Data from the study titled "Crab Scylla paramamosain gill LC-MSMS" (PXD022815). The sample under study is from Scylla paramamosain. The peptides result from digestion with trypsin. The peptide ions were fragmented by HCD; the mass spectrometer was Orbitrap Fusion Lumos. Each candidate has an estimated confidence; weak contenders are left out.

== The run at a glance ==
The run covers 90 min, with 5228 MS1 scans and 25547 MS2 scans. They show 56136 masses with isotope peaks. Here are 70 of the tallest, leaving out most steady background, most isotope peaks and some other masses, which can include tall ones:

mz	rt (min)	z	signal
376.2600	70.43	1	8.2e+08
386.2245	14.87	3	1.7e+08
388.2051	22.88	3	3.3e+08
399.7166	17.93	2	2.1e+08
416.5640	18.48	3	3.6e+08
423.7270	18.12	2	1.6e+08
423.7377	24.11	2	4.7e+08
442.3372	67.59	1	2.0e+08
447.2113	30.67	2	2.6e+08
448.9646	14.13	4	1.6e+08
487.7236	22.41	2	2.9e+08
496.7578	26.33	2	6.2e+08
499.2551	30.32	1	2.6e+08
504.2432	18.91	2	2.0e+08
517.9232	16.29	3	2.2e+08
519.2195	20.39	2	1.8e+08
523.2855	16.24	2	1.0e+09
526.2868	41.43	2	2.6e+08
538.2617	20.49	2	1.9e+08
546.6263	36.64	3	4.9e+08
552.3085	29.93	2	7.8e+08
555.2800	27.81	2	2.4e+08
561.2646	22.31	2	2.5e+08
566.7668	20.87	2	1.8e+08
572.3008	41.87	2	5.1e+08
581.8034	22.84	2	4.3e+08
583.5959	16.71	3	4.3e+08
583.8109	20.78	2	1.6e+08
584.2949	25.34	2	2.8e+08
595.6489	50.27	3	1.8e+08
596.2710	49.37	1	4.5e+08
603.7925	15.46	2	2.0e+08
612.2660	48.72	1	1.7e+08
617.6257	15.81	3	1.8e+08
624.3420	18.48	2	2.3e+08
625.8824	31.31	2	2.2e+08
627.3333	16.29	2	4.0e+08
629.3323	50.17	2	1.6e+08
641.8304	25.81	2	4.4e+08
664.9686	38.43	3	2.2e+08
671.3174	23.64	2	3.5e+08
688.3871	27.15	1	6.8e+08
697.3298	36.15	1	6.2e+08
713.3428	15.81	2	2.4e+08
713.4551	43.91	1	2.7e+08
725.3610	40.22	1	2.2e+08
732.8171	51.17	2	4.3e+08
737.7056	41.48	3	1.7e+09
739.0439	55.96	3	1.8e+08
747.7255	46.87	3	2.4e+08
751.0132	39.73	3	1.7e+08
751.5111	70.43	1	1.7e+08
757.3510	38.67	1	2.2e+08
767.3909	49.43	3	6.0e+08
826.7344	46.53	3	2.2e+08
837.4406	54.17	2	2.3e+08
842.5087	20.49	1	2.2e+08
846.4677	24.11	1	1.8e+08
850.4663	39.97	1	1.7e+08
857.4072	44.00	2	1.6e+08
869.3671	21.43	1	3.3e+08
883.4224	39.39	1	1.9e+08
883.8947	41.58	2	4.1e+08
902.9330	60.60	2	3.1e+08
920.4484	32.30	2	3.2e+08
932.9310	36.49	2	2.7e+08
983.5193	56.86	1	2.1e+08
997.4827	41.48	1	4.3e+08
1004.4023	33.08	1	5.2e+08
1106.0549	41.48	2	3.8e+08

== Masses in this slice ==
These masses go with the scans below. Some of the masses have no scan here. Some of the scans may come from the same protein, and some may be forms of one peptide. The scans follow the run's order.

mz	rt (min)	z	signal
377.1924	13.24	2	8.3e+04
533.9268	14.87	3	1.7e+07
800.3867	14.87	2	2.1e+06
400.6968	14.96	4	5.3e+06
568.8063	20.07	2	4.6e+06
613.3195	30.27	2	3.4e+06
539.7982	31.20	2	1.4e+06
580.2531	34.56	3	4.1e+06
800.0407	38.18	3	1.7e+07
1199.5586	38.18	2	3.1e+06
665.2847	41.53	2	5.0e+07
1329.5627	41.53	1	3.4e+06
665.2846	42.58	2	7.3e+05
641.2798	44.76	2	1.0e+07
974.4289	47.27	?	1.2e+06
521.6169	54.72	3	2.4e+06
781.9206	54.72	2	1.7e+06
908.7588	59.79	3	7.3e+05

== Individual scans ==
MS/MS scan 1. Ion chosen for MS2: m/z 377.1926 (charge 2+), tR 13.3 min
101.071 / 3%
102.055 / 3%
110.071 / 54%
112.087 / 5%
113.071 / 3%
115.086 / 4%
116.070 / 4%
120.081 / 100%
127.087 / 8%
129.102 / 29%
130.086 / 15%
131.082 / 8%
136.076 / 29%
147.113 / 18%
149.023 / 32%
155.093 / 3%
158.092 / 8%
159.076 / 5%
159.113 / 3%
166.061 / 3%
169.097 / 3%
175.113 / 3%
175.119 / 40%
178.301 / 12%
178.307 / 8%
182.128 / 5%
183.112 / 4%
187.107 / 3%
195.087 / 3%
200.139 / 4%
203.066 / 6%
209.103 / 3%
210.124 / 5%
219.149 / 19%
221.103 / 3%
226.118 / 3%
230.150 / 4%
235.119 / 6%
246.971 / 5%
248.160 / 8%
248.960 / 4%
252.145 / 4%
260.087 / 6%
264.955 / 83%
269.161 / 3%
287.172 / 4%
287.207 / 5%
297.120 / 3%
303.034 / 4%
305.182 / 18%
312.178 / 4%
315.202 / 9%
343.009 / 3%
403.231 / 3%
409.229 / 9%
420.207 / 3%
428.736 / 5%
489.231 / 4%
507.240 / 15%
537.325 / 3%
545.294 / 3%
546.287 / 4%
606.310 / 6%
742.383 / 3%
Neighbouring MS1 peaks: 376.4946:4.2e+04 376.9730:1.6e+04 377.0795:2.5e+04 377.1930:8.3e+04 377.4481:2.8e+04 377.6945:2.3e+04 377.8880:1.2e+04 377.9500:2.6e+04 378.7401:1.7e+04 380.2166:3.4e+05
Ion assignments:
mz,ion
147.113,y1 +K
248.160,y2 +T
305.182,y3 +G
420.207,y4 +D
507.240,y5 +S
606.310,y6 +V
129.102,y1-H2O
130.086,y1-NH3
230.150,y2-H2O
287.172,y3-H2O
489.231,y5-H2O
219.149,a2
260.087,internal SDG
120.081,Imm-F
Call: FVSDGTK - very strong, 99%
Source protein: Tyrosinase copper-binding domain-containing protein (O3P69_015363, A0AAW0T582)

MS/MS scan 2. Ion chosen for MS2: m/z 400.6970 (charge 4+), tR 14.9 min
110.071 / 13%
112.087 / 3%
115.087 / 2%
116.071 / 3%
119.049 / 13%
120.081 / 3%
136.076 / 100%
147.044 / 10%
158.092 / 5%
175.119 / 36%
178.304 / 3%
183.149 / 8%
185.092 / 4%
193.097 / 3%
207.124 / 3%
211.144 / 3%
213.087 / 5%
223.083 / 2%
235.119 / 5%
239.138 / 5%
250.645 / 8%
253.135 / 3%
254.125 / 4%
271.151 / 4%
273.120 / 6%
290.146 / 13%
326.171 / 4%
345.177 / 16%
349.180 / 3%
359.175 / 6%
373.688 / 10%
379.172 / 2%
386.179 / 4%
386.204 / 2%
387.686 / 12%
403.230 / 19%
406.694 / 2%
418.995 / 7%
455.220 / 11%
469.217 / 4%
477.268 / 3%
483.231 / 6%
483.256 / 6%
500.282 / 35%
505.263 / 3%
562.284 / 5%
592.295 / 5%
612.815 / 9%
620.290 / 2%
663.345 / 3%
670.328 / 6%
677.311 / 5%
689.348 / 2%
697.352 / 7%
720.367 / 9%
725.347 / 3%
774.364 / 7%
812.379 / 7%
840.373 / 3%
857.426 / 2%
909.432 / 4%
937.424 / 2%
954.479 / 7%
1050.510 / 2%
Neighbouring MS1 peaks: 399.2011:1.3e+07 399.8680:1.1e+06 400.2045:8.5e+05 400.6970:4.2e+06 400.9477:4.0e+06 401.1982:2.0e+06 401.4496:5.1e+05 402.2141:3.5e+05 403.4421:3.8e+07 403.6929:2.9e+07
Ion assignments:
mz,ion
175.119,y1 +R
290.146,y2 +D
403.230,y3 +L
500.282,y4 +P
250.645,y4++
663.345,y5 +Y
720.367,y6 +G
857.426,y7 +H
954.479,y8 +P
612.815,y10++ +NR
670.328,y11++ +D
937.424,b8
469.217,b8++
158.092,y1-NH3
273.120,y2-NH3
386.204,y3-NH3
483.256,y4-NH3
909.432,a8
183.149,internal PL-CO
185.092,internal PD-CO
207.124,internal PH-CO
211.144,internal PL
213.087,internal PD
235.119,internal PH
271.151,internal NR
326.171,internal PLD
386.179,internal DNR
483.231,internal PDNR
505.263,internal NRPH
110.071,Imm-H
112.087,Imm-R-NH3
136.076,Imm-Y
Call: YPDNRPHGYPLDR - very strong, 99%
Source protein: Tyrosinase copper-binding domain-containing protein (O3P69_015363, A0AAW0T582)

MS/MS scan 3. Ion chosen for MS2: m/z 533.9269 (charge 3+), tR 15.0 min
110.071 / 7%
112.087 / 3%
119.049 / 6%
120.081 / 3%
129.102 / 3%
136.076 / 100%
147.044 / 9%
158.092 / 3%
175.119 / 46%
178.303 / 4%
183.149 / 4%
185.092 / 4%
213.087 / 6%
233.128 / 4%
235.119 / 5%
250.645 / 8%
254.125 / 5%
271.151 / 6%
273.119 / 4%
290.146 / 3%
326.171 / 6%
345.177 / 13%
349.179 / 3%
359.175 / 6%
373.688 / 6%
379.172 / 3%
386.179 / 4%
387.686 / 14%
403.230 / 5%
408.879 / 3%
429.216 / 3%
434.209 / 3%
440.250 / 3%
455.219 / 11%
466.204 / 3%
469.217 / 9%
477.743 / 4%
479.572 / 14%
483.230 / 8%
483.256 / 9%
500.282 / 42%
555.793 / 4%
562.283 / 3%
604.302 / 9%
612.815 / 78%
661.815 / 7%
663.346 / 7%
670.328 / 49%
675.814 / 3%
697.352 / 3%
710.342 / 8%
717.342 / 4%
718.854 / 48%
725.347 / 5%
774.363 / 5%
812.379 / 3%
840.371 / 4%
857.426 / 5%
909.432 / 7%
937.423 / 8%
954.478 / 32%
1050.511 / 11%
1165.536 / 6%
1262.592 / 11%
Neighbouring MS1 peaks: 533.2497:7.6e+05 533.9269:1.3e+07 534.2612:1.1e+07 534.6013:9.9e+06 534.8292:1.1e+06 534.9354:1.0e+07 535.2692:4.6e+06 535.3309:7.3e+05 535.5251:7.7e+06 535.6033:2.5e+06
Same neutral mass as scan 2, in a different charge state and at about the same time. Recurring here: that scan's y3, y4, y4++, y5, y7, y8, y10++ and y11++.
Ion assignments:
mz,ion
175.119,y1 +R
290.146,y2 +D
403.230,y3 +L
500.282,y4 +P
250.645,y4++
663.346,y5 +Y
857.426,y7 +HG
429.216,y7++
954.478,y8 +P
477.743,y8++
555.793,y9++ +R
612.815,y10++ +N
408.879,y10+++
670.328,y11++ +D
718.854,y12++ +P
479.572,y12+++
937.423,b8
469.217,b8++
158.092,y1-NH3
273.119,y2-NH3
483.256,y4-NH3
604.302,y10-NH3++
661.815,y11-NH3++
710.342,y12-NH3++
233.128,a2
909.432,a8
185.092,internal PD-CO
213.087,internal PD
235.119,internal PH
271.151,internal NR
326.171,internal PLD
386.179,internal DNR
483.230,internal PDNR
717.342,internal PDNRPH
110.071,Imm-H
112.087,Imm-R-NH3
136.076,Imm-Y
Call: YPDNRPHGYPLDR - very strong, 99%
Source protein: Tyrosinase copper-binding domain-containing protein (O3P69_015363, A0AAW0T582)

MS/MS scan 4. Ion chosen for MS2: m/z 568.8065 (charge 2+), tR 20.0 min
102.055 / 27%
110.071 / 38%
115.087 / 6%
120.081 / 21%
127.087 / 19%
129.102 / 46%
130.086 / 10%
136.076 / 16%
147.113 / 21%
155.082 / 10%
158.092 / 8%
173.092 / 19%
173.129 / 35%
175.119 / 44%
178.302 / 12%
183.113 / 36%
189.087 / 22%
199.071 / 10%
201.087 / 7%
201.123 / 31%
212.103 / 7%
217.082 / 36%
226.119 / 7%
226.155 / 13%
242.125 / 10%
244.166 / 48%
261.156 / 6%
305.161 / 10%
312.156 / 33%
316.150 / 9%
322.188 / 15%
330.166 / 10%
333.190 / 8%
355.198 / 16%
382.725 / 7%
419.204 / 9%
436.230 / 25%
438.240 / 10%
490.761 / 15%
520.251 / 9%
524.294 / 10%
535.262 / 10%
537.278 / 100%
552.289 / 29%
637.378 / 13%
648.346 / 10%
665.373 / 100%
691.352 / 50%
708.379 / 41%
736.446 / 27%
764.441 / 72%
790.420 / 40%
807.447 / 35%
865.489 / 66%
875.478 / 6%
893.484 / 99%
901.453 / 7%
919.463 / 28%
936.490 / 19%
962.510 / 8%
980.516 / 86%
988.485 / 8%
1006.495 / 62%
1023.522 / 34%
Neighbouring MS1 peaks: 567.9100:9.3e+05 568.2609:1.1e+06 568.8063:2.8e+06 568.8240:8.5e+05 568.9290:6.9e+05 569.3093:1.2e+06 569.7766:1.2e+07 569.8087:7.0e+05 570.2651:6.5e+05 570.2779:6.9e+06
Ion assignments:
mz,ion
175.119,y1 +R
322.188,y2 +F
436.230,y3 +N
537.278,y4 +T
708.379,y5 +K[Carbamyl]
807.447,y6 +V
936.490,y7 +E
1023.522,y8 +S
201.123,b2 +IS
330.166,b3 +E
158.092,y1-NH3
305.161,y2-NH3
419.204,y3-NH3
520.251,y4-NH3
691.352,y5-NH3
790.420,y6-NH3
919.463,y7-NH3
1006.495,y8-NH3
183.113,b2-H2O
312.156,b3-H2O
173.129,a2
189.087,internal SE-CO
199.071,internal SE-H2O
217.082,internal SE
316.150,internal SEV
102.055,Imm-E
120.081,Imm-F
Call: ISEVK[Carbamyl]TNFR - moderate, 80%; alternatively [Carbamyl]-ISEVKTNFR - very weak, 10%
Source protein: Transcriptional activator protein Pur-alpha (O3P69_001108, A0AAW0UP00)

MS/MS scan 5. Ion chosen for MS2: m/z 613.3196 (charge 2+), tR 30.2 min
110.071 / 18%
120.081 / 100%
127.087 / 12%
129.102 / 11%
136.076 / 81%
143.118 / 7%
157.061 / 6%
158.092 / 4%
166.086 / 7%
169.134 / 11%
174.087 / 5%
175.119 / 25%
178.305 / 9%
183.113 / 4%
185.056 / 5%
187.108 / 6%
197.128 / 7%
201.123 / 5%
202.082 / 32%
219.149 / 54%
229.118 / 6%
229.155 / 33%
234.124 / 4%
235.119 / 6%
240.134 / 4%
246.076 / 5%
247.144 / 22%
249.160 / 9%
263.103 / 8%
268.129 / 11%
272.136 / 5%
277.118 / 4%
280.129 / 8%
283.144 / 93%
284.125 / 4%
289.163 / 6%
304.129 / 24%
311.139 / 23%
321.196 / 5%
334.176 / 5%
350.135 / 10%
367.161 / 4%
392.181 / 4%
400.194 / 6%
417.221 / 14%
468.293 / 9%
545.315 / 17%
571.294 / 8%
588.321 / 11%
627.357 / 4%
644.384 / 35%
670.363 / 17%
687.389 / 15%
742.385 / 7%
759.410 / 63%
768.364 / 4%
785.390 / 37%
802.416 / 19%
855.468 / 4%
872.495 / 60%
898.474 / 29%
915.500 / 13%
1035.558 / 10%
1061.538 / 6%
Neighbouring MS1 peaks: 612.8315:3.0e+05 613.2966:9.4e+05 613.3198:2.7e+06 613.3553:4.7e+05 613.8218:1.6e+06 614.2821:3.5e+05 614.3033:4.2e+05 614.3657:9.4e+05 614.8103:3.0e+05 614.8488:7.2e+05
Ion assignments:
mz,ion
175.119,y1 +R
289.163,y2 +N
417.221,y3 +Q
588.321,y4 +K[Carbamyl]
687.389,y5 +V
802.416,y6 +D
915.500,y7 +I
311.139,b2 +FY
158.092,y1-NH3
272.136,y2-NH3
400.194,y3-NH3
571.294,y4-NH3
670.363,y5-NH3
785.390,y6-NH3
898.474,y7-NH3
1061.538,y8-NH3
283.144,a2
201.123,internal ID-CO
229.118,internal ID
392.181,internal YID
120.081,Imm-F
136.076,Imm-Y
Call: FYIDVK[Carbamyl]QNR - moderate, 65%; alternatively [Carbamyl]-FYIDVKQNR - very weak, 15%
Source protein: Transcriptional activator protein Pur-alpha (O3P69_001108, A0AAW0UP00)

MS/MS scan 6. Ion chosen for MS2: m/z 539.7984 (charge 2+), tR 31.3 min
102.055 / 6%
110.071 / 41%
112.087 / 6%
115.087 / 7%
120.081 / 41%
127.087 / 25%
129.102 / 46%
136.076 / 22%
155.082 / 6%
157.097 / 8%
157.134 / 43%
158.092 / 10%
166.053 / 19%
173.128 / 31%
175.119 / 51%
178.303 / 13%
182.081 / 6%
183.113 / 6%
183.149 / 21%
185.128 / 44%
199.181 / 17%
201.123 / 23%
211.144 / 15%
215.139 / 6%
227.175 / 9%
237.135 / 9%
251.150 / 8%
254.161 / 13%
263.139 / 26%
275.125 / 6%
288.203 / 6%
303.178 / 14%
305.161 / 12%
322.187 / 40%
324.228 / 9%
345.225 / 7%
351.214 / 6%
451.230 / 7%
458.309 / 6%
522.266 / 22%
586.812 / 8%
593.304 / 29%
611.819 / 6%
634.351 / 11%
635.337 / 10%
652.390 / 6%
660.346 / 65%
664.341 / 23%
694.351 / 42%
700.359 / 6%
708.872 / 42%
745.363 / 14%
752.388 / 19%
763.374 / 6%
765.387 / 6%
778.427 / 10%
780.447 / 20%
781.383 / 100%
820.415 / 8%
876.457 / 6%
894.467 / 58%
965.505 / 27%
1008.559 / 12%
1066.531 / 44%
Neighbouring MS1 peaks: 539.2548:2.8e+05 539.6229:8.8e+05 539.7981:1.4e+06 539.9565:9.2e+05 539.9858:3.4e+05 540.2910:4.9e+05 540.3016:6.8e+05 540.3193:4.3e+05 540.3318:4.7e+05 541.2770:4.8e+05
Ion assignments:
mz,ion
175.119,y1 +R
322.187,y2 +F
451.230,y3 +E
522.266,y4 +A
593.304,y5 +A
694.351,y6 +T
781.383,y7 +S
894.467,y8 +L
965.505,y9 +A
185.128,b2 +LA
158.092,y1-NH3
305.161,y2-NH3
763.374,y7-H2O
876.457,y8-H2O
157.134,a2
173.128,internal LS-CO
183.113,internal LS-H2O
201.123,internal LS
102.055,Imm-E
112.087,Imm-R-NH3
120.081,Imm-F
Call: LALSTAAEFR - very strong, 99%
Source protein: Transcriptional activator protein Pur-alpha (O3P69_001108, A0AAW0UP00)

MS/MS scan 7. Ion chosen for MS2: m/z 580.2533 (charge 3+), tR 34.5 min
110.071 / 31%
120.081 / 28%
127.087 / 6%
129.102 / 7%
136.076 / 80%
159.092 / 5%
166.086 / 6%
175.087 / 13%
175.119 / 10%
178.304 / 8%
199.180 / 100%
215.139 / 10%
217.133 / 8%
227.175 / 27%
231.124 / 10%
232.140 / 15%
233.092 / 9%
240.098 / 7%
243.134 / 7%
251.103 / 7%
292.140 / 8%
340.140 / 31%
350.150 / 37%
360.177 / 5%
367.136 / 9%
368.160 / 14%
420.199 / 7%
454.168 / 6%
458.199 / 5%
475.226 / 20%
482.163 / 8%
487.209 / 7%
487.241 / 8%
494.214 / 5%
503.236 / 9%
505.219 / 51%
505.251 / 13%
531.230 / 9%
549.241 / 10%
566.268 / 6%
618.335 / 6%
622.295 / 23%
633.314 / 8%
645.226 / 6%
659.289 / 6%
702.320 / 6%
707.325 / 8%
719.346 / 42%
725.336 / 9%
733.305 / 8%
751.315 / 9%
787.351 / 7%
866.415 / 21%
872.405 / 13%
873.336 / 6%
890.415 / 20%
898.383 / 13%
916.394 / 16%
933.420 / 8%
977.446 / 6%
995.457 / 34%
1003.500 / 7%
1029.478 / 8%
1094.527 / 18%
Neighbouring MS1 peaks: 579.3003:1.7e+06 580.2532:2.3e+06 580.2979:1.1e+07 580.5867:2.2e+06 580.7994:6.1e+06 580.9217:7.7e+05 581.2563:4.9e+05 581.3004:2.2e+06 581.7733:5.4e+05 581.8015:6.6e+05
Ion assignments:
mz,ion
175.119,y1 +R
232.140,y2 +G
475.226,y4 +NE
622.295,y5 +F
719.346,y6 +P
360.177,y6++
866.415,y7 +F
995.457,y8 +E
1094.527,y9 +V
645.226,b5
873.336,b7 +VE
458.199,y4-NH3
702.320,y6-NH3
977.446,y8-H2O
251.103,a2
367.136,internal N[Deamidated]NH
482.163,internal DN[Deamidated]NH
110.071,Imm-H
120.081,Imm-F
136.076,Imm-Y
Call: YDN[Deamidated]NHVEFPFNEGR - weak, 50%; alternatively YDNN[Deamidated]HVEFPFNEGR - weak, 45%
Source protein: Tyrosinase copper-binding domain-containing protein (O3P69_015363, A0AAW0T582)

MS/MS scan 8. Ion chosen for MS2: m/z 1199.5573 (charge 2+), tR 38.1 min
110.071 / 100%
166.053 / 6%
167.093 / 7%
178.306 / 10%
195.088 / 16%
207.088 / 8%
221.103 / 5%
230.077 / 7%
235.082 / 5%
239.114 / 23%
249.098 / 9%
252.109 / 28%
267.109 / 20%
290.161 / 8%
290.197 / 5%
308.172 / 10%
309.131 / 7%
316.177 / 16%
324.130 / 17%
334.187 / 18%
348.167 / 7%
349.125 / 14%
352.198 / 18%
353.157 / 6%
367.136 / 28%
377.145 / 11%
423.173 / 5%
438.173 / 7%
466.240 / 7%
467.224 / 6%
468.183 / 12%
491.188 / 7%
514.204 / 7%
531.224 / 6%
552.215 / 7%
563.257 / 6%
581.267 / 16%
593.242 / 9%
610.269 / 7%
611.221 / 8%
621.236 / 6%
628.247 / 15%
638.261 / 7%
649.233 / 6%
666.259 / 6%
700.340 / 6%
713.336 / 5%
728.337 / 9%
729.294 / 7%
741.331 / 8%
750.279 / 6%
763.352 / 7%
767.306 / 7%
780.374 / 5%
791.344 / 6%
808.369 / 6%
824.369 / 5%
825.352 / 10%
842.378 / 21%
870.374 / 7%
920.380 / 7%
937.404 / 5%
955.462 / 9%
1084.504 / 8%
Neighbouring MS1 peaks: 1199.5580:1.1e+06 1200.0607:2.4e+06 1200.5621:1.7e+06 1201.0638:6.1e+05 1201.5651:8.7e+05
Ion assignments:
mz,ion
166.053,y1 +M[Oxidation]
531.224,y4 +HEV
352.198,b3 +LTH
466.240,b4 +N
581.267,b5 +D
728.337,b6 +F
842.378,b7 +N
955.462,b8 +I
1084.504,b9 +E
467.224,y4-CH4SO
334.187,b3-H2O
563.257,b5-H2O
824.369,b7-H2O
825.352,b7-NH3
700.340,a6
309.131,internal NGH
324.130,internal GHE
353.157,internal THN
367.136,internal HND
377.145,internal NDF
423.173,internal NNGH
438.173,internal NGHE
468.183,internal THND
491.188,internal NDFN
514.204,internal HNDF
110.071,Imm-H
Call: LTHNDFNIEIGITNNNGHEVM[Oxidation] - strong, 90%
Source protein: Tyrosinase copper-binding domain-containing protein (O3P69_015363, A0AAW0T582)

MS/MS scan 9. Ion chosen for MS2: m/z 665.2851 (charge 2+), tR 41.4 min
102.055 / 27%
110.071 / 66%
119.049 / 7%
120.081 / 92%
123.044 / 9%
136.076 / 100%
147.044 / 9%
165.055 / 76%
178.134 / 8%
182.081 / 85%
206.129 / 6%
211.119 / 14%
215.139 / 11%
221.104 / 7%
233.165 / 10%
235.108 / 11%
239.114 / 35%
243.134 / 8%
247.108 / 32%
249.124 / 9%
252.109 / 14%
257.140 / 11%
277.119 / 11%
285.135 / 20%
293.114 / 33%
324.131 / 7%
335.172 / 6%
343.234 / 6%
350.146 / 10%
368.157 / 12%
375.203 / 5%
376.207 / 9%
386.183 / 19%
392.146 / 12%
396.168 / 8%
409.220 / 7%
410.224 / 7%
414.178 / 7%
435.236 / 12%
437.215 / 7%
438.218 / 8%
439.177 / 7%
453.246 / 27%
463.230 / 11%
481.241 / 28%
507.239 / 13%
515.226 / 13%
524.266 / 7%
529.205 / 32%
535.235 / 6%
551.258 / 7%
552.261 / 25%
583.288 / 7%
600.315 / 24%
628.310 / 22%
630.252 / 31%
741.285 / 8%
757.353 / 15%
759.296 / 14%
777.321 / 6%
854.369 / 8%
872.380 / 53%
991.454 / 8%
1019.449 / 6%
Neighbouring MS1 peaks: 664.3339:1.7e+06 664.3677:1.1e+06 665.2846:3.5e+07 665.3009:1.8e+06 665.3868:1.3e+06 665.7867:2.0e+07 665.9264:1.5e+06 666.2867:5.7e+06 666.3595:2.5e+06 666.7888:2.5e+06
Ion assignments:
mz,ion
182.081,y1 +Y
243.134,b2 +LE
481.241,b4 +TH
628.310,b5 +F
757.353,b6 +E
872.380,b7 +D
1019.449,b8 +F
293.114,y2-H2O
463.230,b4-H2O
854.369,b7-H2O
215.139,a2
453.246,a4
600.315,a5
991.454,a8
211.119,internal TH-CO
221.104,internal TH-H2O
239.114,internal TH
249.124,internal FE-CO
257.140,internal HF-CO
277.119,internal FE
285.135,internal HF
350.146,internal ETH-H2O
368.157,internal ETH
386.183,internal THF
392.146,internal FED
396.168,internal HFE-H2O
414.178,internal HFE
515.226,internal ETHF
529.205,internal HFED
102.055,Imm-E
110.071,Imm-H
120.081,Imm-F
136.076,Imm-Y
Call: LETHFEDFEY - very strong, 99%
Source protein: Tyrosinase copper-binding domain-containing protein (O3P69_015363, A0AAW0T582)

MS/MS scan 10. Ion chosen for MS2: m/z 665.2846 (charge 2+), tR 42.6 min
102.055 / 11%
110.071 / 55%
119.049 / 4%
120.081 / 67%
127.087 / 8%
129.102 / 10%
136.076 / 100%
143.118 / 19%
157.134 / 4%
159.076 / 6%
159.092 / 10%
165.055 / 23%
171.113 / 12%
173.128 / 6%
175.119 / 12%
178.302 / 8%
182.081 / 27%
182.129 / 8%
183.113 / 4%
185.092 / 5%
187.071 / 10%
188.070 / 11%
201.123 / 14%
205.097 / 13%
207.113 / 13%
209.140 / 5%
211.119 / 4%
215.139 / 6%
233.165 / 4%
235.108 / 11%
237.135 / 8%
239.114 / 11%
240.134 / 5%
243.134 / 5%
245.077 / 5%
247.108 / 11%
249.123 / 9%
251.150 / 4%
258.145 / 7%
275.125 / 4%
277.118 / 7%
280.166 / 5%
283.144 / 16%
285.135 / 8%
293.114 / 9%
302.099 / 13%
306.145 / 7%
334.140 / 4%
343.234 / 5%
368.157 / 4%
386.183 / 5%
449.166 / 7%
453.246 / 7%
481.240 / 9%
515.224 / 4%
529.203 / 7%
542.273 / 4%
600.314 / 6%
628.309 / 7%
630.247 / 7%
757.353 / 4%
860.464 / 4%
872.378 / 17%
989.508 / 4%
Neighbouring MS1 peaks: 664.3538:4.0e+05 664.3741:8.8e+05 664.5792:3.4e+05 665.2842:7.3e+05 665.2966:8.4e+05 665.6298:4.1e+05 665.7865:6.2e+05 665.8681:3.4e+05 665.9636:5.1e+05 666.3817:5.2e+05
The same precursor as scan 9. The peaks in common include that scan's b2, b4, b5, b6, b7 and y1.
Ion assignments:
mz,ion
182.081,y1 +Y
243.134,b2 +LE
481.240,b4 +TH
628.309,b5 +F
757.353,b6 +E
872.378,b7 +D
293.114,y2-H2O
215.139,a2
453.246,a4
600.314,a5
211.119,internal TH-CO
239.114,internal TH
245.077,internal ED
249.123,internal FE-CO
277.118,internal FE
285.135,internal HF
368.157,internal ETH
386.183,internal THF
515.224,internal ETHF
529.203,internal HFED
102.055,Imm-E
110.071,Imm-H
120.081,Imm-F
136.076,Imm-Y
Call: LETHFEDFEY - strong, 85%
Source protein: Tyrosinase copper-binding domain-containing protein (O3P69_015363, A0AAW0T582)

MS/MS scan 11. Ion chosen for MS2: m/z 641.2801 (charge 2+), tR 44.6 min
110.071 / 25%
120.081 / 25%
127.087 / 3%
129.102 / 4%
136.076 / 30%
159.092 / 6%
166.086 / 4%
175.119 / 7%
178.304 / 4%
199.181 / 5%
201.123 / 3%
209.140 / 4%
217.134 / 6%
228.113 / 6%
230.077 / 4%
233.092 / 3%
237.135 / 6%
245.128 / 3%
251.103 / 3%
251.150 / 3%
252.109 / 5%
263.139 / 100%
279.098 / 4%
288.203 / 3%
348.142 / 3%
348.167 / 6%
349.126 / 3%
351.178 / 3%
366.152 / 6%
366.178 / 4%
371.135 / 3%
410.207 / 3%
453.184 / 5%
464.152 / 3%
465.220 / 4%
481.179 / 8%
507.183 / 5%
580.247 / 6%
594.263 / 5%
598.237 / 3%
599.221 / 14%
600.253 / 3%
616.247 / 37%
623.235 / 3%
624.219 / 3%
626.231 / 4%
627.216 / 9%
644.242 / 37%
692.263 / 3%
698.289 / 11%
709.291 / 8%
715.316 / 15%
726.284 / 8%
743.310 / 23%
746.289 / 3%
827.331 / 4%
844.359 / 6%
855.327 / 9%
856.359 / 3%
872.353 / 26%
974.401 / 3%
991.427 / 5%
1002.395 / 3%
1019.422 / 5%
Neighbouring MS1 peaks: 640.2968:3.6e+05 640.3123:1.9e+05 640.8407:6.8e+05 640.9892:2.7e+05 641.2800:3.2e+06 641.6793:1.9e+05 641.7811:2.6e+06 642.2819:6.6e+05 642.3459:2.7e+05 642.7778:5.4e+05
Ion assignments:
mz,ion
166.086,y1 +F
263.139,y2 +P
410.207,y3 +F
279.098,b2 +YD
507.183,b4 +NN
644.242,b5 +H
743.310,b6 +V
872.353,b7 +E
1019.422,b8 +F
245.128,y2-H2O
626.231,b5-H2O
627.216,b5-NH3
726.284,b6-NH3
855.327,b7-NH3
1002.395,b8-NH3
251.103,a2
616.247,a5
715.316,a6
844.359,a7
991.427,a8
209.140,internal HV-CO
230.077,internal DN
237.135,internal HV
252.109,internal NH
348.167,internal HVE-H2O
351.178,internal NHV
366.152,internal NNH
366.178,internal HVE
465.220,internal NNHV
481.179,internal DNNH
110.071,Imm-H
120.081,Imm-F
136.076,Imm-Y
Call: YDNNHVEFPF - very strong, 99%
Source protein: Tyrosinase copper-binding domain-containing protein (O3P69_015363, A0AAW0T582)

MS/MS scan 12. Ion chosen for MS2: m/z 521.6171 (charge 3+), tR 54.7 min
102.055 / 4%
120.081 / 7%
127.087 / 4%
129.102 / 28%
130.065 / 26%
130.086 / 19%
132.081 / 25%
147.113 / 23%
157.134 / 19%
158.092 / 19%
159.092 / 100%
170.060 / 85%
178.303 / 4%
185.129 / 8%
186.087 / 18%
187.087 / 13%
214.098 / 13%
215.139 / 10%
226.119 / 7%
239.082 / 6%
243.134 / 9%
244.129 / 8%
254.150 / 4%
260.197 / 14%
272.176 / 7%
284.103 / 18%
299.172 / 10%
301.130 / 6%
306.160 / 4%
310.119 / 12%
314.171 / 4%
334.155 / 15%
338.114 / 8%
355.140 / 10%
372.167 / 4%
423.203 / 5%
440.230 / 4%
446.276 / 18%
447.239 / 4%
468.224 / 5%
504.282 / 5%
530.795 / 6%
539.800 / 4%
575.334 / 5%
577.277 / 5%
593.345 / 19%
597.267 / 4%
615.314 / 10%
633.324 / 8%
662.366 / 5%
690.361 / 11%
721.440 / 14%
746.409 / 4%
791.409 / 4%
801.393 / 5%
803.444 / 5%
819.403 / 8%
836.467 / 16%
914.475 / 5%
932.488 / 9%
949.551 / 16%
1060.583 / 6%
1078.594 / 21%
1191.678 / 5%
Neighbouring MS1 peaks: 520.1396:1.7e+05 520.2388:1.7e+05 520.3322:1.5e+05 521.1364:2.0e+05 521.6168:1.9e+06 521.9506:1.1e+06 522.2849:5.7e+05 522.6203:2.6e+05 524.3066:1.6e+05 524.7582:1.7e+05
Ion assignments:
mz,ion
147.113,y1 +K
260.197,y2 +I
446.276,y3 +W
593.345,y4 +F
721.440,y5 +K
836.467,y6 +D
949.551,y7 +L
1078.594,y8 +E
539.800,y8++
1191.678,y9 +I
301.130,b2 +WN
372.167,b3 +A
129.102,y1-H2O
130.086,y1-NH3
575.334,y4-H2O
1060.583,y8-H2O
530.795,y8-H2O++
284.103,b2-NH3
355.140,b3-NH3
468.224,b4-NH3
597.267,b5-NH3
157.134,internal AI-CO
158.092,internal NA-CO
185.129,internal AI
186.087,internal NA
215.139,internal IE-CO
243.134,internal IE
244.129,internal DK
299.172,internal NAI
306.160,internal FW-CO
314.171,internal AIE
334.155,internal FW
447.239,internal FWI
504.282,internal LDKF
577.277,internal DKFW
102.055,Imm-E
120.081,Imm-F
159.092,Imm-W
Call: WNAIELDKFWIK - very strong, 99%
Source protein: Tyrosinase copper-binding domain-containing protein (O3P69_015363, A0AAW0T582)

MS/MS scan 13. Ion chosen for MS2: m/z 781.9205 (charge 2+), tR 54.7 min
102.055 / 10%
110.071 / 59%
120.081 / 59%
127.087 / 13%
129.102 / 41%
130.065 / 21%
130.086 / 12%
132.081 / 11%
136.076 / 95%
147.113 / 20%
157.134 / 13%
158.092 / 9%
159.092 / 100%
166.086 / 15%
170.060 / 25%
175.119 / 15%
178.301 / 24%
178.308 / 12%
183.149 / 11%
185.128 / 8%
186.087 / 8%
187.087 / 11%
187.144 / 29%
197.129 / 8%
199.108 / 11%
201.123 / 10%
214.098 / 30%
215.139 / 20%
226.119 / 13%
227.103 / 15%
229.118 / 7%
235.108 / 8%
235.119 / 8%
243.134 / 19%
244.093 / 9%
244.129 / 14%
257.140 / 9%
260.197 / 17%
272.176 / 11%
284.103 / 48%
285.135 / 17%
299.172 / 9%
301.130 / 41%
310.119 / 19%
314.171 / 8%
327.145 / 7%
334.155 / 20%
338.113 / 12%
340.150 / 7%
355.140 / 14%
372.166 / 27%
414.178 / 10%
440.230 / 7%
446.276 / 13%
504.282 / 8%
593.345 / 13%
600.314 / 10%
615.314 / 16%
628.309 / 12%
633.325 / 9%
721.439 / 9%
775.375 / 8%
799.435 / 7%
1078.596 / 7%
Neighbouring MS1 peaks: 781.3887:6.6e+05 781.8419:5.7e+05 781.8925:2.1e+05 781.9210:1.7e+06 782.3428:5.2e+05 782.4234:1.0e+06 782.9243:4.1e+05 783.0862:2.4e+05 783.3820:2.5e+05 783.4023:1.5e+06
The same neutral mass as scan 12, at another charge and at about the same time. Recurring here: scan 12's b2, b3, y1, y2, y3, y4, y5 and y8.
Ion assignments:
mz,ion
147.113,y1 +K
260.197,y2 +I
446.276,y3 +W
593.345,y4 +F
721.439,y5 +K
1078.596,y8 +ELD
301.130,b2 +WN
372.166,b3 +A
129.102,y1-H2O
130.086,y1-NH3
284.103,b2-NH3
355.140,b3-NH3
299.172,internal NAI
314.171,internal AIE
504.282,internal LDKF
102.055,Imm-E
120.081,Imm-F
159.092,Imm-W
Call: WNAIELDKFWIK - very strong, 99%
Source protein: Tyrosinase copper-binding domain-containing protein (O3P69_015363, A0AAW0T582)

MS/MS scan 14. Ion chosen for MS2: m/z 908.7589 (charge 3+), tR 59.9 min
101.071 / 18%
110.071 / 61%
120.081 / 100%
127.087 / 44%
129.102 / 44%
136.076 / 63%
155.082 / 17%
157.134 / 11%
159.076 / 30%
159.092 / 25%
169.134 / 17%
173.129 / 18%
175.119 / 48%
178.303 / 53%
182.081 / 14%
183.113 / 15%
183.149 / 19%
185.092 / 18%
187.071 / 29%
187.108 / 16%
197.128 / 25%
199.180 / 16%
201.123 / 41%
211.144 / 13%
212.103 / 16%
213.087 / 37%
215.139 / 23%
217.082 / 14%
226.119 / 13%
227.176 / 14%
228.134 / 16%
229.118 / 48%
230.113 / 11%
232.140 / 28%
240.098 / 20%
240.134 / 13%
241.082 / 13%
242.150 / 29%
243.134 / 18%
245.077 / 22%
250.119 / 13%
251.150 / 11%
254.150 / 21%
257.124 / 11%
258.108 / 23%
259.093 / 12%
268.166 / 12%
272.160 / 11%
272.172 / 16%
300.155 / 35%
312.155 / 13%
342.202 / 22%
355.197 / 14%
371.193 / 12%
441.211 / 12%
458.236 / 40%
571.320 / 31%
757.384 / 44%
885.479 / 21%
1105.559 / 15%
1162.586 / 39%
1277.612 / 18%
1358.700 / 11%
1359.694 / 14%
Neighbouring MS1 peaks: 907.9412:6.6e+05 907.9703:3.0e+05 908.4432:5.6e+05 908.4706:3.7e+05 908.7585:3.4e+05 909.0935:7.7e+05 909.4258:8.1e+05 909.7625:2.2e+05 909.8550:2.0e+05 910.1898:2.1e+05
Ion assignments:
mz,ion
175.119,y1 +R
232.140,y2 +G
458.236,y4 +PE
571.320,y5 +L
757.384,y7 +GE
885.479,y8 +K
1105.559,y10 +GY
1162.586,y11 +G
1277.612,y12 +D
187.071,b2 +DA
300.155,b3 +L
441.211,y4-NH3
159.076,a2
272.160,a3
342.202,internal LLD
371.193,internal LQE
101.071,Imm-Q
120.081,Imm-F
136.076,Imm-Y
Call: DALQELLDEFGTDDGGYKGELPEGR - strong, 90%
Source protein: Transcriptional activator protein Pur-alpha (O3P69_001108, A0AAW0UP00)

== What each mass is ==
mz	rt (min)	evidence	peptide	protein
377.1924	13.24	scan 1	FVSDGTK	Tyrosinase copper-binding domain-containing protein (A0AAW0T582)
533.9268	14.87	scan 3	YPDNRPHGYPLDR	Tyrosinase copper-binding domain-containing protein (A0AAW0T582)
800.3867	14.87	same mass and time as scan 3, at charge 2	YPDNRPHGYPLDR	Tyrosinase copper-binding domain-containing protein (A0AAW0T582)
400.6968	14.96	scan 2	YPDNRPHGYPLDR	Tyrosinase copper-binding domain-containing protein (A0AAW0T582)
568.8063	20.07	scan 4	ISEVK[Carbamyl]TNFR (site uncertain)	Transcriptional activator protein Pur-alpha (A0AAW0UP00)
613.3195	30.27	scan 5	FYIDVK[Carbamyl]QNR (site uncertain)	Transcriptional activator protein Pur-alpha (A0AAW0UP00)
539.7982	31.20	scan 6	LALSTAAEFR	Transcriptional activator protein Pur-alpha (A0AAW0UP00)
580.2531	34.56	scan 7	YDN[Deamidated]NHVEFPFNEGR (site uncertain)	Tyrosinase copper-binding domain-containing protein (A0AAW0T582)
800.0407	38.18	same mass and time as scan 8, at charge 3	LTHNDFNIEIGITNNNGHEVM[Oxidation]	Tyrosinase copper-binding domain-containing protein (A0AAW0T582)
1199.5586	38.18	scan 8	LTHNDFNIEIGITNNNGHEVM[Oxidation]	Tyrosinase copper-binding domain-containing protein (A0AAW0T582)
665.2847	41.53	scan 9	LETHFEDFEY	Tyrosinase copper-binding domain-containing protein (A0AAW0T582)
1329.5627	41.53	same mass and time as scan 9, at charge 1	LETHFEDFEY	Tyrosinase copper-binding domain-containing protein (A0AAW0T582)
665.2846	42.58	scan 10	LETHFEDFEY	Tyrosinase copper-binding domain-containing protein (A0AAW0T582)
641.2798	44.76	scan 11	YDNNHVEFPF	Tyrosinase copper-binding domain-containing protein (A0AAW0T582)
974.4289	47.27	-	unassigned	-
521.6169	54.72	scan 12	WNAIELDKFWIK	Tyrosinase copper-binding domain-containing protein (A0AAW0T582)
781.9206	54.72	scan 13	WNAIELDKFWIK	Tyrosinase copper-binding domain-containing protein (A0AAW0T582)
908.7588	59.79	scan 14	DALQELLDEFGTDDGGYKGELPEGR	Transcriptional activator protein Pur-alpha (A0AAW0UP00)

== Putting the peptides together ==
- Scans 1, 2, 3, 7, 8, 9, 10, 11, 12 and 13: 7 peptides of Tyrosinase copper-binding domain-containing protein (O3P69_015363, A0AAW0T582). These scans cover residues 445-454, 478-498, 509-534, 608-614 and 637-649 of its 676 residues.
- Scans 4, 5, 6 and 14: 4 peptides of Transcriptional activator protein Pur-alpha (O3P69_001108, A0AAW0UP00). These scans cover residues 288-296, 317-326, 405-429 and 453-461 of its 498 residues.